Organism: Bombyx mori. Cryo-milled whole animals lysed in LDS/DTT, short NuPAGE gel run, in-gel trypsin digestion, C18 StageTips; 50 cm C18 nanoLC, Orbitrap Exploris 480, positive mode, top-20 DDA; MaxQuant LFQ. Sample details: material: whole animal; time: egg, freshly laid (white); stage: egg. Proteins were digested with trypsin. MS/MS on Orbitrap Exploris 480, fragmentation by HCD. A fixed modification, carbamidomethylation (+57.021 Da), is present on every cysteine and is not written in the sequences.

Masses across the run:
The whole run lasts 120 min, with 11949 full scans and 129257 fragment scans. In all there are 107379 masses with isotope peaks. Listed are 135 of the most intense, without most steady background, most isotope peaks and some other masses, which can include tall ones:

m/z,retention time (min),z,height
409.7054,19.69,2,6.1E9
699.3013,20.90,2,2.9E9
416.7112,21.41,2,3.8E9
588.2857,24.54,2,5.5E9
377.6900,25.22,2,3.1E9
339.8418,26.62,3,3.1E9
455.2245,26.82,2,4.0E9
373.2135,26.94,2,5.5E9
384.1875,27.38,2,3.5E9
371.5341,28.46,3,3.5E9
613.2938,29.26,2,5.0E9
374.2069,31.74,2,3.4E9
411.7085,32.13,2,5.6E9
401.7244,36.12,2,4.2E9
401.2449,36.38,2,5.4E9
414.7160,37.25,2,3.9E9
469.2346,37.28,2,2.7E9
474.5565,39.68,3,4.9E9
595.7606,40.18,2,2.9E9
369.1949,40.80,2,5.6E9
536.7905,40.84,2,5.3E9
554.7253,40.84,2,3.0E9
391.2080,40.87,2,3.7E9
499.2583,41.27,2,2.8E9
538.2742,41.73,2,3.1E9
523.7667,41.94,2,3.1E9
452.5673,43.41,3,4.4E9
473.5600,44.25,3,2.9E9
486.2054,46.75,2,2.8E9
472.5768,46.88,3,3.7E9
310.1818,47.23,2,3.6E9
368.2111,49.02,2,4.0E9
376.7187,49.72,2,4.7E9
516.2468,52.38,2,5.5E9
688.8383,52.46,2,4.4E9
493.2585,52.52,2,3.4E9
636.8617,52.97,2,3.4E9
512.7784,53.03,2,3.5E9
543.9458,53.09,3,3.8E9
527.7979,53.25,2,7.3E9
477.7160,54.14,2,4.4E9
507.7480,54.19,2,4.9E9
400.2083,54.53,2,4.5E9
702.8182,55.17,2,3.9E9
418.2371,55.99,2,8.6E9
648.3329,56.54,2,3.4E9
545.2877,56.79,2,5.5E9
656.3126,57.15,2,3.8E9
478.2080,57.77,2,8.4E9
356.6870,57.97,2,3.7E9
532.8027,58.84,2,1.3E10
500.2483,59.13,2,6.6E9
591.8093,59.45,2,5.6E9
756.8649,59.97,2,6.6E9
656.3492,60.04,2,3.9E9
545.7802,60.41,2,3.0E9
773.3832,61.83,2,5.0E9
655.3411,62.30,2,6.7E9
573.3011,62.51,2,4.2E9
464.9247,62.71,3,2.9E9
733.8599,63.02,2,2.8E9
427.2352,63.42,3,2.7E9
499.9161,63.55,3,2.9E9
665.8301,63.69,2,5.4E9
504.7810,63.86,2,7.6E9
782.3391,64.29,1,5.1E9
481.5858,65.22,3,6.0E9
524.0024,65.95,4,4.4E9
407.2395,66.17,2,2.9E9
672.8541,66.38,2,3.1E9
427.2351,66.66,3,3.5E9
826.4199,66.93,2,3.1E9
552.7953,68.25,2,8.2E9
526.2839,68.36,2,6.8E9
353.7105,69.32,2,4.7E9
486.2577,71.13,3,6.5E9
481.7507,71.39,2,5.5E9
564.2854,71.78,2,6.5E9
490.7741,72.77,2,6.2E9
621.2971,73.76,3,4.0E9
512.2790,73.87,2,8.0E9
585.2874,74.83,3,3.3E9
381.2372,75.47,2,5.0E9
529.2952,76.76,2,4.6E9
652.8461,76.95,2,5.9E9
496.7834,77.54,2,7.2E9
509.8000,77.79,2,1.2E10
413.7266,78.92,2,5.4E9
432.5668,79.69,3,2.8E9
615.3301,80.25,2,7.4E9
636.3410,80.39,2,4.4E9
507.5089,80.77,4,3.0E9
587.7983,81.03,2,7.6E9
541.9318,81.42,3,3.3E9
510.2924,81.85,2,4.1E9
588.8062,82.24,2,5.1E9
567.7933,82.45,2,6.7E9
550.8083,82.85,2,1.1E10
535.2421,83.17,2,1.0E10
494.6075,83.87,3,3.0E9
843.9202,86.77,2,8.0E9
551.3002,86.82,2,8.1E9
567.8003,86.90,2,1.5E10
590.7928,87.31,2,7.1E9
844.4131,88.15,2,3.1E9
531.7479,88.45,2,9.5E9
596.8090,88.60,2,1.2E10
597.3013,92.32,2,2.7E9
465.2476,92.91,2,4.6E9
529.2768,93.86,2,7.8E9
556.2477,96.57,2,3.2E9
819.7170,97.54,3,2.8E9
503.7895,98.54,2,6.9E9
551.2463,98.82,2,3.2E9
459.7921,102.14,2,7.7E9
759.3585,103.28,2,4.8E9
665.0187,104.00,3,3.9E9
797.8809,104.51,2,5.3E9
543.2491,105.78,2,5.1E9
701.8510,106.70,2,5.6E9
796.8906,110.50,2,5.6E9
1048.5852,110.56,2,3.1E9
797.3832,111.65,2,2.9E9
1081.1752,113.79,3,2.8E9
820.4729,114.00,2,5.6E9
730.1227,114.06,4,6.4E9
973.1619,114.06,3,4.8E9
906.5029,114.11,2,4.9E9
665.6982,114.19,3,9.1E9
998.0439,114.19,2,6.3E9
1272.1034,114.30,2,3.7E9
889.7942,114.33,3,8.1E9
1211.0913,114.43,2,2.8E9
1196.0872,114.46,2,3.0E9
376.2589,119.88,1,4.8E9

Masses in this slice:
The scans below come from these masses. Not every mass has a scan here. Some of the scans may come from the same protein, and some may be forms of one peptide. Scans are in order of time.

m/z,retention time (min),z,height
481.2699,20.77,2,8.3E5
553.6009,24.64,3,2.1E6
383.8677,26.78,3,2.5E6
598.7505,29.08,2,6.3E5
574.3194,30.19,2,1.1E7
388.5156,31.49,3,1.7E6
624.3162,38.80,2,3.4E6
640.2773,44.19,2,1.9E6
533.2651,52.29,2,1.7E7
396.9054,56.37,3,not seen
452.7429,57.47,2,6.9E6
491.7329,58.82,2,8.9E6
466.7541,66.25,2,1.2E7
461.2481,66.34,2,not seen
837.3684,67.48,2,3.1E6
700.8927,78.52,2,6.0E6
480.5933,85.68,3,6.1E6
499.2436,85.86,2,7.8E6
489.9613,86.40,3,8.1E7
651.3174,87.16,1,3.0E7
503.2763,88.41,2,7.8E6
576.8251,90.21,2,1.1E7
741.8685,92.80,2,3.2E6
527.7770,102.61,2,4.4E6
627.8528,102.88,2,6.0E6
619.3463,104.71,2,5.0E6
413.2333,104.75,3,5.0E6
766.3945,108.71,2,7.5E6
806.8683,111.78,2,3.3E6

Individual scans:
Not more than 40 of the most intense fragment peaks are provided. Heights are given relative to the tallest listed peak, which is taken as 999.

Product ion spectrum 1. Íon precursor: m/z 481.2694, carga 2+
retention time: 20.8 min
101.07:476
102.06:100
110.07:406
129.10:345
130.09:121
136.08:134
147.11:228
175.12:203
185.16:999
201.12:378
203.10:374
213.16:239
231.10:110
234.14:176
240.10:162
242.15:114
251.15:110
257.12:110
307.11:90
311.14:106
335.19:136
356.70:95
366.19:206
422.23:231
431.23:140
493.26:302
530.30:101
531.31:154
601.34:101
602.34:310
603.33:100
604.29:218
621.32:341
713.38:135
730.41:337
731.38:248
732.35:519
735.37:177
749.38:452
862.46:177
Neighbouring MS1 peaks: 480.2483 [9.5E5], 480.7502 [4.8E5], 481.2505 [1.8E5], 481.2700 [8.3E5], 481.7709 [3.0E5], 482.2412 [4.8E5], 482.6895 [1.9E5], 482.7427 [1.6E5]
Ranked matches: {"VLQQASTSK": "99%"}
Peak labels:
* 147.11 = y(1)
* 234.14 = y(2)
* 335.19 = y(3)
* 422.23 = y(4)
* 493.26 = y(5)
* 621.32 = y(6)
* 749.38 = y(7)
* 862.46 = y(8)
* 213.16 = b(2)
* 129.10 = y(1)-H2O
* 130.09 = y(1)-NH3
* 203.10 = y(4)-NH3++
* 604.29 = y(6)-NH3
* 731.38 = y(7)-H2O
* 732.35 = y(7)-NH3
* 366.19 = y(7)-H2O++
* 185.16 = a(2)
* 242.15 = int LQ
* 257.12 = int QQ
* 101.07 = Q immonium

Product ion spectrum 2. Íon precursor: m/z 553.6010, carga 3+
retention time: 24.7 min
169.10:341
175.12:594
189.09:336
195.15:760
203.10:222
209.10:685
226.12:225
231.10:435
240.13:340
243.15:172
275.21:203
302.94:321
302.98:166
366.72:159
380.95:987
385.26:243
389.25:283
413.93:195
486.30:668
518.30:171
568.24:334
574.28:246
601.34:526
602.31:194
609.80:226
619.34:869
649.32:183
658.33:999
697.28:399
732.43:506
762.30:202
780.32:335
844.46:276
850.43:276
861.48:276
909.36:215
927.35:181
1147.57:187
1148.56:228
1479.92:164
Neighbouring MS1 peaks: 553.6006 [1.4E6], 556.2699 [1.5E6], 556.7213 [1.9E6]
Ranked matches: {"AHTEEETELTENKK": "99%"}
Peak labels:
* 275.21 = y(2)
* 389.25 = y(3)
* 518.30 = y(4)
* 619.34 = y(5)
* 732.43 = y(6)
* 366.72 = y(6)++
* 861.48 = y(7)
* 209.10 = b(2)
* 568.24 = b(5)
* 697.28 = b(6)
* 601.34 = y(5)-H2O
* 602.31 = y(5)-NH3
* 780.32 = b(7)-H2O
* 909.36 = b(8)-H2O

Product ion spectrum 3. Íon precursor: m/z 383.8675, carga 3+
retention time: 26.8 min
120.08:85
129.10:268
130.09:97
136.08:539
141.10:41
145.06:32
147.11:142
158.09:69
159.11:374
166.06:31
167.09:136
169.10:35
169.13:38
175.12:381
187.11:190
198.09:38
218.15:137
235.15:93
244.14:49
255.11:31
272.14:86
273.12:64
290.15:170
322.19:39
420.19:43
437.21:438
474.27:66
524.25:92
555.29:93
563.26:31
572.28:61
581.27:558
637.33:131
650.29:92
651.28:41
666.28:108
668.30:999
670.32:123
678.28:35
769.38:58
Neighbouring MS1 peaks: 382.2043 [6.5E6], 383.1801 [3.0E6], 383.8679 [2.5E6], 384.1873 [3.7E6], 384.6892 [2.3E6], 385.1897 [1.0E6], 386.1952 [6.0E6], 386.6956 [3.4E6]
Ranked matches: {"YVDSRPVDAK": "90%"}
Peak labels:
* 147.11 = y(1)
* 218.15 = y(2)
* 167.09 = y(3)++
* 129.10 = y(1)-H2O
* 130.09 = y(1)-NH3
* 235.15 = a(2)
* 136.08 = Y immonium

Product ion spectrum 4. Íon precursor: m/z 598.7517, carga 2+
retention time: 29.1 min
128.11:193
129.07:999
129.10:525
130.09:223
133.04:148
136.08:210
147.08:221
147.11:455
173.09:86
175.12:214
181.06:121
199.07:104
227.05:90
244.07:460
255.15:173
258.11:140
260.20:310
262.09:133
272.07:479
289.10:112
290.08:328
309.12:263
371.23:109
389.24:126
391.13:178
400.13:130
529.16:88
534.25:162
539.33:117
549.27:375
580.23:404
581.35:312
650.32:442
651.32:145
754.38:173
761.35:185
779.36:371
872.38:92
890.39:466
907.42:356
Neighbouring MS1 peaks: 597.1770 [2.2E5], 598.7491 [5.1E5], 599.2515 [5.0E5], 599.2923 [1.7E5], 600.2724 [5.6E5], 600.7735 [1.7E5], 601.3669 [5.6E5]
Ranked matches: {"ECQETCELK": "99%"}
Peak labels:
* 147.11 = y(1)
* 260.20 = y(2)
* 389.24 = y(3)
* 549.27 = y(4)
* 650.32 = y(5)
* 779.36 = y(6)
* 907.42 = y(7)
* 290.08 = b(2)
* 129.10 = y(1)-H2O
* 130.09 = y(1)-NH3
* 371.23 = y(3)-H2O
* 761.35 = y(6)-H2O
* 890.39 = y(7)-NH3
* 272.07 = b(2)-H2O
* 400.13 = b(3)-H2O
* 262.09 = a(2)
* 258.11 = int QE
* 289.10 = int CQ
* 391.13 = int ETC
* 133.04 = C(cam) immonium

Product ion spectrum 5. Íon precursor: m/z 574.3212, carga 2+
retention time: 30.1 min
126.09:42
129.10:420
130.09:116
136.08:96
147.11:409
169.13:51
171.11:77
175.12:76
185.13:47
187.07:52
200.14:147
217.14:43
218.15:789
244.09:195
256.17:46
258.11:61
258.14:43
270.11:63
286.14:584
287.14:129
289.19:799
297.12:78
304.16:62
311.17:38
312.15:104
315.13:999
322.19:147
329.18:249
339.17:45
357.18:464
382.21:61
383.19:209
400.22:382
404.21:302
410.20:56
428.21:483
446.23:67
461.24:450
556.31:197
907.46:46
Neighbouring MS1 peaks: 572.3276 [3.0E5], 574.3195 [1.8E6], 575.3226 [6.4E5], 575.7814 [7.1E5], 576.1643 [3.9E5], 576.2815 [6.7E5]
Ranked matches: not identified

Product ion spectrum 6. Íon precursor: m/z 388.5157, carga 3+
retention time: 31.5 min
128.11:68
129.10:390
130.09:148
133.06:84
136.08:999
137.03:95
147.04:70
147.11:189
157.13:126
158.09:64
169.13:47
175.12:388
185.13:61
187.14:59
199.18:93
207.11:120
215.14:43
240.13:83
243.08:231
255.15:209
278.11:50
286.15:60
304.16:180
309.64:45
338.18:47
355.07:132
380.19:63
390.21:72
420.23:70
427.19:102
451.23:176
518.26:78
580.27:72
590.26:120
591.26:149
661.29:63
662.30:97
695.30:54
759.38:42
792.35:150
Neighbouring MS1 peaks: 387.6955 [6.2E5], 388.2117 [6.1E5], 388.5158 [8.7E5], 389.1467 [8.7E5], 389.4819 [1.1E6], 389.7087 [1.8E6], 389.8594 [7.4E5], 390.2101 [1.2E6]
Ranked matches: {"DQKPDEFER": "99%"}
Peak labels:
* 175.12 = y(1)
* 304.16 = y(2)
* 451.23 = y(3)
* 580.27 = y(4)
* 695.30 = y(5)
* 792.35 = y(6)
* 158.09 = y(1)-NH3
* 286.15 = y(2)-H2O

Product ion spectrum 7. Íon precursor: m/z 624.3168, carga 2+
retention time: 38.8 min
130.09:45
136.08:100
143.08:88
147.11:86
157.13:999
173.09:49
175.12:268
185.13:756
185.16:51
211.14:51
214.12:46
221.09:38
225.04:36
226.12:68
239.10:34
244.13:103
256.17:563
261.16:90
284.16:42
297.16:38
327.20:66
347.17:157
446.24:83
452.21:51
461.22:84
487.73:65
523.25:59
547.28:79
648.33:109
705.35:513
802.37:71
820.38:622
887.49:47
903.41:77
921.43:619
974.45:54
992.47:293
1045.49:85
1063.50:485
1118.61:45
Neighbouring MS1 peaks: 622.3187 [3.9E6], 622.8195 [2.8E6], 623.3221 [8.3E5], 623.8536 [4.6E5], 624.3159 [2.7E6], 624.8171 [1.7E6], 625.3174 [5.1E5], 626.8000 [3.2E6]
Ranked matches: {"AIAATN[+0.9840]GTTVGDR": "99%"}
Peak labels:
* 175.12 = y(1)
* 347.17 = y(3)
* 446.24 = y(4)
* 547.28 = y(5)
* 648.33 = y(6)
* 705.35 = y(7)
* 820.38 = y(8)
* 921.43 = y(9)
* 461.22 = y(9)++
* 992.47 = y(10)
* 1063.50 = y(11)
* 185.13 = b(2)
* 256.17 = b(3)
* 327.20 = b(4)
* 802.37 = y(8)-H2O
* 903.41 = y(9)-H2O
* 452.21 = y(9)-H2O++
* 974.45 = y(10)-H2O
* 487.73 = y(10)-H2O++
* 1045.49 = y(11)-H2O
* 523.25 = y(11)-H2O++
* 157.13 = a(2)
* 143.08 = int AA
* 173.09 = int AT
* 226.12 = int AAT-H2O
* 244.13 = int AAT

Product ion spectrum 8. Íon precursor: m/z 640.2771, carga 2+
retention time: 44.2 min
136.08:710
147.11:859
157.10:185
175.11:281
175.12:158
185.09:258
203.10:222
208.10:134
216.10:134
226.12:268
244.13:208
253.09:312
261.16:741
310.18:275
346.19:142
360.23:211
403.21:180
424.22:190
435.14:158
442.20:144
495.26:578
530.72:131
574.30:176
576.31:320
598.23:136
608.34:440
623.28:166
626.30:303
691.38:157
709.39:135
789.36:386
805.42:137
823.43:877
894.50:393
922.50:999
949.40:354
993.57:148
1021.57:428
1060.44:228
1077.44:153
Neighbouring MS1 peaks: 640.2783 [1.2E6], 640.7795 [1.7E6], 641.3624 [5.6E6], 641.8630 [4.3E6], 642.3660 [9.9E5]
Ranked matches: {"TTQCYMANYK": "99%"}
Peak labels:
* 147.11 = y(1)
* 310.18 = y(2)
* 424.22 = y(3)
* 495.26 = y(4)
* 626.30 = y(5)
* 789.36 = y(6)
* 949.40 = y(7)
* 1077.44 = y(8)
* 203.10 = b(2)
* 1060.44 = y(8)-NH3
* 530.72 = y(8)-NH3++
* 185.09 = b(2)-H2O
* 175.11 = a(2)
* 136.08 = Y immonium

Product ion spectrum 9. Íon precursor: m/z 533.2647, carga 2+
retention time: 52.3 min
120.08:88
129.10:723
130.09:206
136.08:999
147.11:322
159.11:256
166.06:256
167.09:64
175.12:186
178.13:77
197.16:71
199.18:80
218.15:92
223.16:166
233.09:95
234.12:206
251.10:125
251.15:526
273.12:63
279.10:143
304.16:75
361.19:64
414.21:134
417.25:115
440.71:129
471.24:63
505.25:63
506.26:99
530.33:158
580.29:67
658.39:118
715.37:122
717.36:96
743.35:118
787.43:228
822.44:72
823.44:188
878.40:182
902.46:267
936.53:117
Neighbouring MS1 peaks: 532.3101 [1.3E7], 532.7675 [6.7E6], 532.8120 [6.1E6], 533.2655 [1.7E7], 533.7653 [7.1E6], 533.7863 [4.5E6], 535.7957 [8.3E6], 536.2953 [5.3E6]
Ranked matches: {"YDEQLIER": "99%"}
Peak labels:
* 175.12 = y(1)
* 304.16 = y(2)
* 417.25 = y(3)
* 530.33 = y(4)
* 658.39 = y(5)
* 787.43 = y(6)
* 902.46 = y(7)
* 279.10 = b(2)
* 251.10 = a(2)
* 136.08 = Y immonium

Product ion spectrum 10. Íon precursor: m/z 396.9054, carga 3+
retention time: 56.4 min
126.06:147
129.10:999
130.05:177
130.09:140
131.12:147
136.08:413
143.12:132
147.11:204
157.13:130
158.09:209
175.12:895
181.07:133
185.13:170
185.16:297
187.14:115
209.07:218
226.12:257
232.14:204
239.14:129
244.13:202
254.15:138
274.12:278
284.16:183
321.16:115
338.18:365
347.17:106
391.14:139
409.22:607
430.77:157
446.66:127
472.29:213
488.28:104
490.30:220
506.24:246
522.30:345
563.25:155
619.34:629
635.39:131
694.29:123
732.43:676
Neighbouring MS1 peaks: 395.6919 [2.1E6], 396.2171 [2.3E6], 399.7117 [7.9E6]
Ranked matches: {"IVDKLETTLR at M+1": "99%"}
Peak labels:
* 175.12 = y(1)
* 490.30 = y(4)
* 619.34 = y(5)
* 732.43 = y(6)
* 430.77 = y(7)++
* 488.28 = y(8)++
* 158.09 = y(1)-NH3
* 472.29 = y(4)-H2O
* 185.16 = a(2)

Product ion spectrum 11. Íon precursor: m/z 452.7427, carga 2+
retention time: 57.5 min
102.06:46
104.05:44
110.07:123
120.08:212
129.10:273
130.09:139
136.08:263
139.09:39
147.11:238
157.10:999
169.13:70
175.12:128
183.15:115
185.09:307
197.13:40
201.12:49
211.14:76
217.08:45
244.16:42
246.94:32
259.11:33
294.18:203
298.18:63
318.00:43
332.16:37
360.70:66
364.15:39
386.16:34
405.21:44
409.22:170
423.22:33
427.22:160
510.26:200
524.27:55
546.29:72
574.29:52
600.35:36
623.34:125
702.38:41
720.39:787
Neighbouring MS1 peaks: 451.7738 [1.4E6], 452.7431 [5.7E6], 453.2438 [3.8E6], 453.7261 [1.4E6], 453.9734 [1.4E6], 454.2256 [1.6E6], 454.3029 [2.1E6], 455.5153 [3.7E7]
Ranked matches: {"SPPLSEFK": "99%"}
Peak labels:
* 147.11 = y(1)
* 294.18 = y(2)
* 423.22 = y(3)
* 510.26 = y(4)
* 623.34 = y(5)
* 720.39 = y(6)
* 360.70 = y(6)++
* 409.22 = y(7)++
* 185.09 = b(2)
* 129.10 = y(1)-H2O
* 130.09 = y(1)-NH3
* 405.21 = y(3)-H2O
* 702.38 = y(6)-H2O
* 157.10 = a(2)
* 183.15 = int PL-CO
* 201.12 = int LS
* 211.14 = int PL
* 217.08 = int SE
* 298.18 = int PLS
* 364.15 = int SEF
* 427.22 = int PLSE
* 574.29 = int PLSEF
* 102.06 = E immonium
* 120.08 = F immonium

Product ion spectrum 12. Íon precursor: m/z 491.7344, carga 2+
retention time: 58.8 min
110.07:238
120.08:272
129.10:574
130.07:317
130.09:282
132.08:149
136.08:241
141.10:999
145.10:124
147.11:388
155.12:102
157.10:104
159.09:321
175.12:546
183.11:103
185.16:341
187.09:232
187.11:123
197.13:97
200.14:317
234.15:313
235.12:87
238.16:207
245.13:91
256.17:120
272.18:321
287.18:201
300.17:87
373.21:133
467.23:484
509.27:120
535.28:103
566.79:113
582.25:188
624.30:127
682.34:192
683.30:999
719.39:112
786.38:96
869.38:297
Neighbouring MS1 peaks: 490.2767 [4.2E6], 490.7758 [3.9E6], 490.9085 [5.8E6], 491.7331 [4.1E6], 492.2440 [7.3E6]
Ranked matches: {"LWTDYER": "99%"}
Peak labels:
* 175.12 = y(1)
* 467.23 = y(3)
* 582.25 = y(4)
* 683.30 = y(5)
* 869.38 = y(6)
* 300.17 = b(2)
* 272.18 = a(2)
* 136.08 = Y immonium
* 159.09 = W immonium

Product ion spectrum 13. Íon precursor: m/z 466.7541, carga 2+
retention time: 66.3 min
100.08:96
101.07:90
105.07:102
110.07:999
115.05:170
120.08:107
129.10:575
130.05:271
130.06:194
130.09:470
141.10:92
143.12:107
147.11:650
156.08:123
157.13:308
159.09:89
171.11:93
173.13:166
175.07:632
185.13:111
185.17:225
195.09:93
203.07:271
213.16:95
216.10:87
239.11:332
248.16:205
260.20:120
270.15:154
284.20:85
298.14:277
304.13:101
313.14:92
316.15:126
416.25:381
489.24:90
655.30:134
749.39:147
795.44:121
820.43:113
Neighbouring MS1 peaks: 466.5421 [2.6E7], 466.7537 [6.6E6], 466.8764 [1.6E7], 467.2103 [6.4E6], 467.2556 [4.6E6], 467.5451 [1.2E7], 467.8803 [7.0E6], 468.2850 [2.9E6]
Ranked matches: {"HTFWTLK": "99%"}
Peak labels:
* 147.11 = y(1)
* 260.20 = y(2)
* 795.44 = y(6)
* 239.11 = b(2)
* 129.10 = y(1)-H2O
* 130.09 = y(1)-NH3
* 655.30 = b(5)-H2O
* 110.07 = H immonium
* 120.08 = F immonium
* 159.09 = W immonium

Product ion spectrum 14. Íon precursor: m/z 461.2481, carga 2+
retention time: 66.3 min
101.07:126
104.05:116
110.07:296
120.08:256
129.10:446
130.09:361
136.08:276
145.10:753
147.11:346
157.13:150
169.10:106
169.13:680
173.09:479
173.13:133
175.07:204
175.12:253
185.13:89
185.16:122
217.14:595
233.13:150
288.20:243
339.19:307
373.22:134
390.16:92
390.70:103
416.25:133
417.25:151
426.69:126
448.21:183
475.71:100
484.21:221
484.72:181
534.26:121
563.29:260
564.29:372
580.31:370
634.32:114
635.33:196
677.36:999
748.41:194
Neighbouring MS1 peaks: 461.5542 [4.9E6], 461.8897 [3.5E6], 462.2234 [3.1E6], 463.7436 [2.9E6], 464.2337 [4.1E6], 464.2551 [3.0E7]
Ranked matches: {"IMPYEIR": "99%"}
Peak labels:
* 175.12 = y(1)
* 288.20 = y(2)
* 417.25 = y(3)
* 580.31 = y(4)
* 677.36 = y(5)
* 339.19 = y(5)++
* 563.29 = y(4)-NH3
* 217.14 = a(2)
* 390.16 = int PYE
* 104.05 = M immonium
* 136.08 = Y immonium

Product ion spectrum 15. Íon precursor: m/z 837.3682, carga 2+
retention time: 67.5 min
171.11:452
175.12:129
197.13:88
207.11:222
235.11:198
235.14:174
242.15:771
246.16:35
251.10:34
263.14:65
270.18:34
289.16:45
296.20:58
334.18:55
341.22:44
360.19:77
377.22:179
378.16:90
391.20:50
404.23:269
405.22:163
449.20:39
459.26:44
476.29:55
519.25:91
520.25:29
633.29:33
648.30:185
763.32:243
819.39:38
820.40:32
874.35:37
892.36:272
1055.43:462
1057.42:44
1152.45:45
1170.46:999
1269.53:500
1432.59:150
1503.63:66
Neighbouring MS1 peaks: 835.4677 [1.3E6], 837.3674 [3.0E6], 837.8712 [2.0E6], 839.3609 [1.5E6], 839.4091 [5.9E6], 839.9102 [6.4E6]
Ranked matches: {"GLAYVDYEDEDSAAR": "99%"}
Peak labels:
* 175.12 = y(1)
* 246.16 = y(2)
* 404.23 = y(4)
* 519.25 = y(5)
* 648.30 = y(6)
* 763.32 = y(7)
* 892.36 = y(8)
* 1055.43 = y(9)
* 1170.46 = y(10)
* 1269.53 = y(11)
* 1432.59 = y(12)
* 1503.63 = y(13)
* 171.11 = b(2)
* 242.15 = b(3)
* 405.22 = b(4)
* 874.35 = y(8)-H2O
* 1152.45 = y(10)-H2O
* 377.22 = a(4)
* 207.11 = int AY-CO
* 235.11 = int AY
* 235.14 = int YV-CO
* 263.14 = int YV
* 334.18 = int AYV
* 378.16 = int YVD
* 449.20 = int AYVD

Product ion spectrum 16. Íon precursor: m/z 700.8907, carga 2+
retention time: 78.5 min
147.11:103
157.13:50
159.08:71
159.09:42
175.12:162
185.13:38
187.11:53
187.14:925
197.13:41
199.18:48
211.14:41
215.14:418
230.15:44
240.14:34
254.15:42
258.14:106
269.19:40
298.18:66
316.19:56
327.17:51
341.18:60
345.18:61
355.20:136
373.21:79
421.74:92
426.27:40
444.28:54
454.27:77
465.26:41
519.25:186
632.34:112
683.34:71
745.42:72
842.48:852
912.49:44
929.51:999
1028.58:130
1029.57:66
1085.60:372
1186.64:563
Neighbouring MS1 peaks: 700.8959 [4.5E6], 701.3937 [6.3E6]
Ranked matches: {"TLTGVSPLITNER": "99%"}
Peak labels:
* 175.12 = y(1)
* 519.25 = y(4)
* 632.34 = y(5)
* 745.42 = y(6)
* 842.48 = y(7)
* 421.74 = y(7)++
* 929.51 = y(8)
* 465.26 = y(8)++
* 1028.58 = y(9)
* 1085.60 = y(10)
* 1186.64 = y(11)
* 215.14 = b(2)
* 316.19 = b(3)
* 373.21 = b(4)
* 912.49 = y(8)-NH3
* 197.13 = b(2)-H2O
* 298.18 = b(3)-H2O
* 355.20 = b(4)-H2O
* 454.27 = b(5)-H2O
* 187.14 = a(2)
* 159.08 = int TG
* 187.11 = int VS
* 211.14 = int PL
* 240.14 = int TGV-H2O
* 258.14 = int TGV
* 341.18 = int GVSP
* 345.18 = int TGVS

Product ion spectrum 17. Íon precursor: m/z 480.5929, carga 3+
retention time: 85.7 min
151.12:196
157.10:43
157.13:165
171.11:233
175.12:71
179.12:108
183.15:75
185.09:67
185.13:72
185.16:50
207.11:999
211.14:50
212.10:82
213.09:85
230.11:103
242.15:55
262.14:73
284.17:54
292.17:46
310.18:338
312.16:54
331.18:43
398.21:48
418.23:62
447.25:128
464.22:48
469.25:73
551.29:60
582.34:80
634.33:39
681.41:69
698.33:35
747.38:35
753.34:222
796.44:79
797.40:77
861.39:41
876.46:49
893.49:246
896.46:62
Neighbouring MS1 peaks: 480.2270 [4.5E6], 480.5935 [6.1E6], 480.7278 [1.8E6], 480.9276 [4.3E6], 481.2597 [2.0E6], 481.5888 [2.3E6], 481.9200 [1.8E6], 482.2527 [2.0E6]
Ranked matches: {"GIAASFPDVLANHK": "99%"}
Peak labels:
* 284.17 = y(2)
* 398.21 = y(3)
* 469.25 = y(4)
* 582.34 = y(5)
* 681.41 = y(6)
* 796.44 = y(7)
* 893.49 = y(8)
* 447.25 = y(8)++
* 171.11 = b(2)
* 242.15 = b(3)
* 876.46 = y(8)-NH3
* 212.10 = int AAS-H2O
* 230.11 = int AAS
* 312.16 = int PDV

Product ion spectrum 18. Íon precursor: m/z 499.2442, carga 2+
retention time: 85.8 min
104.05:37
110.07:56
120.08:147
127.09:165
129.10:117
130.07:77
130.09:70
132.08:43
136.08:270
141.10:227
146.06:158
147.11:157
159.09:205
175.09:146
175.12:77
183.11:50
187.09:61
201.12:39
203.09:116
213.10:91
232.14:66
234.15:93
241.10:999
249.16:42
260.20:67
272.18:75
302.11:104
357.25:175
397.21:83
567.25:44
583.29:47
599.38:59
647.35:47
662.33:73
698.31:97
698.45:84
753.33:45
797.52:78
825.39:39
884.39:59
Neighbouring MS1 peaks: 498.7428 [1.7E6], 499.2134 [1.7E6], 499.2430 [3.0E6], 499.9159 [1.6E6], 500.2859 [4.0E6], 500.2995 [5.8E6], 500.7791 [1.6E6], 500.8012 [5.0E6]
Ranked matches: {"LWDWYSK": "99%"}
Peak labels:
* 147.11 = y(1)
* 234.15 = y(2)
* 397.21 = y(3)
* 583.29 = y(4)
* 698.31 = y(5)
* 884.39 = y(6)
* 129.10 = y(1)-H2O
* 130.09 = y(1)-NH3
* 272.18 = a(2)
* 136.08 = Y immonium
* 159.09 = W immonium

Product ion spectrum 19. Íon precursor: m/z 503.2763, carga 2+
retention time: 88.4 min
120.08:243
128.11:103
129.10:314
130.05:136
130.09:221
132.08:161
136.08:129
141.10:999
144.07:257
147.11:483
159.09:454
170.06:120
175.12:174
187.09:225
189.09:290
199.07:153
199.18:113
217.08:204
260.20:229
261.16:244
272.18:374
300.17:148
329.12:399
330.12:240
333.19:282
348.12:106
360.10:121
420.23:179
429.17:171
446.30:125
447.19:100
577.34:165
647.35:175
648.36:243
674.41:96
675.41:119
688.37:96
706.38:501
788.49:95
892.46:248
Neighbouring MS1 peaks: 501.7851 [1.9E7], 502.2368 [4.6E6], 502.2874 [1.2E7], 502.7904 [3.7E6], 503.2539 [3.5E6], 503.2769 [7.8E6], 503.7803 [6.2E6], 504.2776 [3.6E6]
Ranked matches: {"LWEMSVIK": "99%"}
Peak labels:
* 147.11 = y(1)
* 260.20 = y(2)
* 446.30 = y(4)
* 577.34 = y(5)
* 706.38 = y(6)
* 892.46 = y(7)
* 300.17 = b(2)
* 129.10 = y(1)-H2O
* 130.09 = y(1)-NH3
* 688.37 = y(6)-H2O
* 272.18 = a(2)
* 348.12 = int EMS
* 447.19 = int EMSV
* 159.09 = W immonium

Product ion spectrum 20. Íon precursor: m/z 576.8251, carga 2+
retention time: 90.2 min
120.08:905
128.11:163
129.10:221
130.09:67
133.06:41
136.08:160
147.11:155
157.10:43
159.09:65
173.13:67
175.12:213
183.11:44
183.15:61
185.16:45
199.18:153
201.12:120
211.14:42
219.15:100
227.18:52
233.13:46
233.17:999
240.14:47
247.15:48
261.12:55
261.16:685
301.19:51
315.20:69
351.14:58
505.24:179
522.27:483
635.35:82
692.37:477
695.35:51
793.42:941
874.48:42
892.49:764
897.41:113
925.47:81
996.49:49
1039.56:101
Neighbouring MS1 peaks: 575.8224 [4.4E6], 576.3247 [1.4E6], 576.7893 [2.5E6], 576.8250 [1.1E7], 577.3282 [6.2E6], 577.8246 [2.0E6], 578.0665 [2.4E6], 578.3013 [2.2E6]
Ranked matches: {"LFVTGLPYSR": "99%"}
Peak labels:
* 175.12 = y(1)
* 522.27 = y(4)
* 635.35 = y(5)
* 692.37 = y(6)
* 793.42 = y(7)
* 892.49 = y(8)
* 1039.56 = y(9)
* 261.16 = b(2)
* 505.24 = y(4)-NH3
* 874.48 = y(8)-H2O
* 233.17 = a(2)
* 173.13 = int VT-CO
* 183.11 = int VT-H2O
* 183.15 = int LP-CO
* 201.12 = int VT
* 211.14 = int LP
* 219.15 = int FV-CO
* 247.15 = int FV
* 261.12 = int PY
* 120.08 = F immonium
* 136.08 = Y immonium

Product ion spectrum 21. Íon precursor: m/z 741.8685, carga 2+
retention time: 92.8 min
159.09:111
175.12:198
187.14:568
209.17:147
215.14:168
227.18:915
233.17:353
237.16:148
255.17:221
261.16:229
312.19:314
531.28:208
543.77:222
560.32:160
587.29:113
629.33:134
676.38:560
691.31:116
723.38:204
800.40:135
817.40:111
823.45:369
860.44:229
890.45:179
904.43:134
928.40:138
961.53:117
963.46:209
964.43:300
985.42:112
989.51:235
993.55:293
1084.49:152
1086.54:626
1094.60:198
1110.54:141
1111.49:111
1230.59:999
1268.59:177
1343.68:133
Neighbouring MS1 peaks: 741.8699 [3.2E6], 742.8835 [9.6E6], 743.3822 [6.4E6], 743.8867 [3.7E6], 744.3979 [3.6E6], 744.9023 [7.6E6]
Ranked matches: {"SN[+0.9840]GETGLFPAAYVR": "85%"}
Peak labels:
* 175.12 = y(1)
* 676.38 = y(6)
* 823.45 = y(7)
* 993.55 = y(9)
* 1094.60 = y(10)

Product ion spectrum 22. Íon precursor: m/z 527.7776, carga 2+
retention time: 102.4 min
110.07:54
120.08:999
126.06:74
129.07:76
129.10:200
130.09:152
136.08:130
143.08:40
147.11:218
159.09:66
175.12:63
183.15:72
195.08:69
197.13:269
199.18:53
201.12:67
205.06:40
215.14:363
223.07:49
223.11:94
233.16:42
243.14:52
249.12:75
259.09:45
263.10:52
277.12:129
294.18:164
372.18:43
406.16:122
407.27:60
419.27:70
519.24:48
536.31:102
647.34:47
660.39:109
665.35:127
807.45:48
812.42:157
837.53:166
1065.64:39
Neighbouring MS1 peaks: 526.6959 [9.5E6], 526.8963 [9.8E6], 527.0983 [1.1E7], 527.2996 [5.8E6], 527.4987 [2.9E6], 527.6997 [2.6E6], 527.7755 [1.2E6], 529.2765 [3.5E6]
Ranked matches: {"EIFEELFK": "99%"}
Peak labels:
* 147.11 = y(1)
* 294.18 = y(2)
* 407.27 = y(3)
* 536.31 = y(4)
* 665.35 = y(5)
* 812.42 = y(6)
* 243.14 = b(2)
* 519.24 = b(4)
* 129.10 = y(1)-H2O
* 130.09 = y(1)-NH3
* 647.34 = y(5)-H2O
* 215.14 = a(2)
* 249.12 = int FE-CO
* 259.09 = int EE
* 277.12 = int FE
* 372.18 = int EEL
* 406.16 = int FEE
* 120.08 = F immonium

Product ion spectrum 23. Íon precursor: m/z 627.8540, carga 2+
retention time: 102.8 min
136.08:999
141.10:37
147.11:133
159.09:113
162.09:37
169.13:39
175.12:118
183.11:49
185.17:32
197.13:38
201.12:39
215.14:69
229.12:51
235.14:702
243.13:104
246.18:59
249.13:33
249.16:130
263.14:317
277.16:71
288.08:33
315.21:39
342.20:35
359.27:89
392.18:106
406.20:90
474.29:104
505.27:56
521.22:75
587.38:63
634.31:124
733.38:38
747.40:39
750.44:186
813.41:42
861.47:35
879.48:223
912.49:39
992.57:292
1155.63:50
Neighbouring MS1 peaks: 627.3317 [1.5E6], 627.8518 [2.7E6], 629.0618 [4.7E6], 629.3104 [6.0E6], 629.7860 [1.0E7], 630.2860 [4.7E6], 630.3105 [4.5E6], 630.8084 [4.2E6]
Ranked matches: {"VYLEYIDLVK": "99%"}
Peak labels:
* 147.11 = y(1)
* 246.18 = y(2)
* 359.27 = y(3)
* 474.29 = y(4)
* 587.38 = y(5)
* 750.44 = y(6)
* 879.48 = y(7)
* 992.57 = y(8)
* 1155.63 = y(9)
* 263.14 = b(2)
* 505.27 = b(4)
* 861.47 = y(7)-H2O
* 235.14 = a(2)
* 201.12 = int ID-CO
* 215.14 = int LE-CO
* 229.12 = int ID
* 243.13 = int LE
* 249.16 = int YL-CO
* 277.16 = int YL
* 392.18 = int YID
* 406.20 = int YLE
* 521.22 = int EYID
* 136.08 = Y immonium

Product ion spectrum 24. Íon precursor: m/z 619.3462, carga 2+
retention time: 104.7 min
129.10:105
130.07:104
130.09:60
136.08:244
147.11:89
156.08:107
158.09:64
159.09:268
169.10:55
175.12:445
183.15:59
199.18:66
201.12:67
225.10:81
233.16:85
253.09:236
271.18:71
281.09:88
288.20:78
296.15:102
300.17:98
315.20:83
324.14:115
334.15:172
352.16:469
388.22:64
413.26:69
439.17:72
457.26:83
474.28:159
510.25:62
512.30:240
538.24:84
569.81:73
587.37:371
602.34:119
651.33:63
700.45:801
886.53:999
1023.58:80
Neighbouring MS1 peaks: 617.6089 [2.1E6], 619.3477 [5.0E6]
Ranked matches: {"VDHWLLWLR": "99%"}
Peak labels:
* 175.12 = y(1)
* 288.20 = y(2)
* 474.28 = y(3)
* 587.37 = y(4)
* 700.45 = y(5)
* 886.53 = y(6)
* 512.30 = y(7)++
* 569.81 = y(8)++
* 352.16 = b(3)
* 538.24 = b(4)
* 651.33 = b(5)
* 158.09 = y(1)-NH3
* 271.18 = y(2)-NH3
* 457.26 = y(3)-NH3
* 334.15 = b(3)-H2O
* 510.25 = a(4)
* 225.10 = int DH-CO
* 253.09 = int DH
* 296.15 = int HW-CO
* 300.17 = int WL
* 324.14 = int HW
* 413.26 = int WLL
* 439.17 = int DHW
* 159.09 = W immonium

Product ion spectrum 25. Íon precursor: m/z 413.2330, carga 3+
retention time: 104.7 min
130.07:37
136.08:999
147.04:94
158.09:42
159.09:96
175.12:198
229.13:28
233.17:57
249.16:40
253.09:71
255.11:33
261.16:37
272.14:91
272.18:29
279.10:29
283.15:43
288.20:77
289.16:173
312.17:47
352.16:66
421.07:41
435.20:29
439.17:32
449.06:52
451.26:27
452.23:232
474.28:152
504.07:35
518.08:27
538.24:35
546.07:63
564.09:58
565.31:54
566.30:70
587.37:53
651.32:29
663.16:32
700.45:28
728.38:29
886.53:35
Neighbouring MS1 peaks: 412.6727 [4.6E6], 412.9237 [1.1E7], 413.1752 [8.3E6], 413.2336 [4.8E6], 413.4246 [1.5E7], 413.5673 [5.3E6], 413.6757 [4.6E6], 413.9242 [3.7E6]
Same neutral mass as scan 24, in a different charge state and at about the same time. Recurring here: that scan's b(4), b(5), y(1), y(2), y(3), y(4), y(5) and y(6).
Ranked matches: {"VDHWLLWLR": "99%"}
Peak labels:
* 175.12 = y(1)
* 288.20 = y(2)
* 474.28 = y(3)
* 587.37 = y(4)
* 700.45 = y(5)
* 886.53 = y(6)
* 352.16 = b(3)
* 538.24 = b(4)
* 651.32 = b(5)
* 158.09 = y(1)-NH3
* 229.13 = y(3)-NH3++
* 439.17 = int DHW
* 159.09 = W immonium

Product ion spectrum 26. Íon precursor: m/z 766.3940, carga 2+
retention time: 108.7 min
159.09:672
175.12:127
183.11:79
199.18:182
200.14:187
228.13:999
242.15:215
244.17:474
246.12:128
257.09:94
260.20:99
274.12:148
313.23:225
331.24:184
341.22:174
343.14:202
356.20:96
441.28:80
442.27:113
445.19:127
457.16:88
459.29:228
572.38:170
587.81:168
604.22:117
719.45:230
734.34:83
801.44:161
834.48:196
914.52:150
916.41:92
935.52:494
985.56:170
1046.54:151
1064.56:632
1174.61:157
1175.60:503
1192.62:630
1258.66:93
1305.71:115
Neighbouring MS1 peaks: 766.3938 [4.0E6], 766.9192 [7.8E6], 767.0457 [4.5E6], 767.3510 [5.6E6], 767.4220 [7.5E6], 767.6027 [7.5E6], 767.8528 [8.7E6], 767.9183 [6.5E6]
Ranked matches: {"WSSWALSLDEIPK": "90%"}
Peak labels:
* 244.17 = y(2)
* 801.44 = y(7)
* 914.52 = y(8)
* 985.56 = y(9)
* 1258.66 = y(11)
* 274.12 = b(2)
* 343.14 = b(3)-H2O
* 246.12 = a(2)
* 445.19 = int SLDE
* 159.09 = W immonium

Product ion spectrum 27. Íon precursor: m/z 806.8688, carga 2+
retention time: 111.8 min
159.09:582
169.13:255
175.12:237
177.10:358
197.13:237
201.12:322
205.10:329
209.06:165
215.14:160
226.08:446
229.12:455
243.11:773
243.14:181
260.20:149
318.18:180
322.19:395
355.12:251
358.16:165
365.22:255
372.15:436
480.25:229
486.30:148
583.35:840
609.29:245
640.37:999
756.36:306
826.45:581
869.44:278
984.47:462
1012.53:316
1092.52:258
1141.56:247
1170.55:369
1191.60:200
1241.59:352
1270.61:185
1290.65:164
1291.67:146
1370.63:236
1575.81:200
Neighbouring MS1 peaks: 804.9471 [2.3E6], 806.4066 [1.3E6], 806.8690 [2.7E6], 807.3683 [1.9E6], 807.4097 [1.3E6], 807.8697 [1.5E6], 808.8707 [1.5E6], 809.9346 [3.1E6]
Ranked matches: {"NQEAWDLFEDFAK": "99%"}
Peak labels:
* 365.22 = y(3)
* 480.25 = y(4)
* 609.29 = y(5)
* 756.36 = y(6)
* 869.44 = y(7)
* 984.47 = y(8)
* 1170.55 = y(9)
* 1241.59 = y(10)
* 1370.63 = y(11)
* 243.11 = b(2)
* 372.15 = b(3)
* 201.12 = y(2)-NH3
* 226.08 = b(2)-NH3
* 355.12 = b(3)-NH3
* 229.12 = int DL
* 159.09 = W immonium

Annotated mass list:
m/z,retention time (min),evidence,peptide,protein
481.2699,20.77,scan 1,VLQQASTSK,RRM domain-containing protein (A0A8R2ANX3)
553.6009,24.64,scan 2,AHTEEETELTENKK,RRM domain-containing protein (A0A8R2ANX3)
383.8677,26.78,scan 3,YVDSRPVDAK,CHK kinase-like domain-containing protein (A0A8R2DNN7)
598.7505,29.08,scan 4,ECQETCELK,RRM domain-containing protein (A0A8R2ANX3)
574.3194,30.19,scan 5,unknown,-
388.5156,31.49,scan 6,DQKPDEFER,CHK kinase-like domain-containing protein (A0A8R2DNN7)
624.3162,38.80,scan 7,AIAATN[+0.9840]GTTVGDR,RRM domain-containing protein (A0A8R2ANX3)
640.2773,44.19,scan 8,TTQCYMANYK,RRM domain-containing protein (A0A8R2ANX3)
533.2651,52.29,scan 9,YDEQLIER,Sorting nexin (A0A8R2G958)
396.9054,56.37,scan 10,IVDKLETTLR at M+1,Sorting nexin (A0A8R2G958)
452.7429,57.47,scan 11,SPPLSEFK,RRM domain-containing protein (A0A8R2ANX3)
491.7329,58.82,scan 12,LWTDYER,RRM domain-containing protein (A0A8R2ANX3)
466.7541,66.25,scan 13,HTFWTLK,RRM domain-containing protein (A0A8R2ANX3)
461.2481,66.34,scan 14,IMPYEIR,RRM domain-containing protein (A0A8R2ANX3)
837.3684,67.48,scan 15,GLAYVDYEDEDSAAR,RRM domain-containing protein (A0A8R2ANX3)
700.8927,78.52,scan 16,TLTGVSPLITNER,CHK kinase-like domain-containing protein (A0A8R2DNN7)
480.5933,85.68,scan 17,GIAASFPDVLANHK,Sorting nexin (A0A8R2G958)
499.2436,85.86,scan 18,LWDWYSK,CHK kinase-like domain-containing protein (A0A8R2DNN7)
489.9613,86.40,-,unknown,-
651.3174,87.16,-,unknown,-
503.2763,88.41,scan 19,LWEMSVIK,RRM domain-containing protein (A0A8R2ANX3)
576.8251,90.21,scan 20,LFVTGLPYSR,RRM domain-containing protein (A0A8R2ANX3)
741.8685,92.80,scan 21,SN[+0.9840]GETGLFPAAYVR,Sorting nexin (A0A8R2G958)
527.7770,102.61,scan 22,EIFEELFK,RRM domain-containing protein (A0A8R2ANX3)
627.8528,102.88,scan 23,VYLEYIDLVK,RRM domain-containing protein (A0A8R2ANX3)
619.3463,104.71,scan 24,VDHWLLWLR,RRM domain-containing protein (A0A8R2ANX3)
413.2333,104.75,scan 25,VDHWLLWLR,RRM domain-containing protein (A0A8R2ANX3)
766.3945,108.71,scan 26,WSSWALSLDEIPK,RRM domain-containing protein (A0A8R2ANX3)
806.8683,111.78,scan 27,NQEAWDLFEDFAK,RRM domain-containing protein (A0A8R2ANX3)

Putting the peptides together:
- Scans 1, 2, 4, 7, 8, 11, 12, 13, 14, 15, 19, 20, 22, 23, 24, 25, 26 and 27: 17 peptides of RRM domain-containing protein (A0A8R2ANX3). These scans cover residues 87-103, 135-147, 213-225, 250-256, 259-278, 347-353, 455-462, 484-491, 513-519, 529-537, 621-634, 745-754, 785-812 and 850-858 of its 892 residues.
- Scans 3, 6, 16 and 18: 4 peptides of CHK kinase-like domain-containing protein (101744771, A0A8R2DNN7). These scans cover residues 16-28, 190-198, 212-218 and 283-292 of its 429 residues.
- Scans 9, 10, 17 and 21: 4 peptides of Sorting nexin (101740506, A0A8R2G958). These scans cover residues 45-58, 281-288, 462-475 and 545-554 of its 558 residues.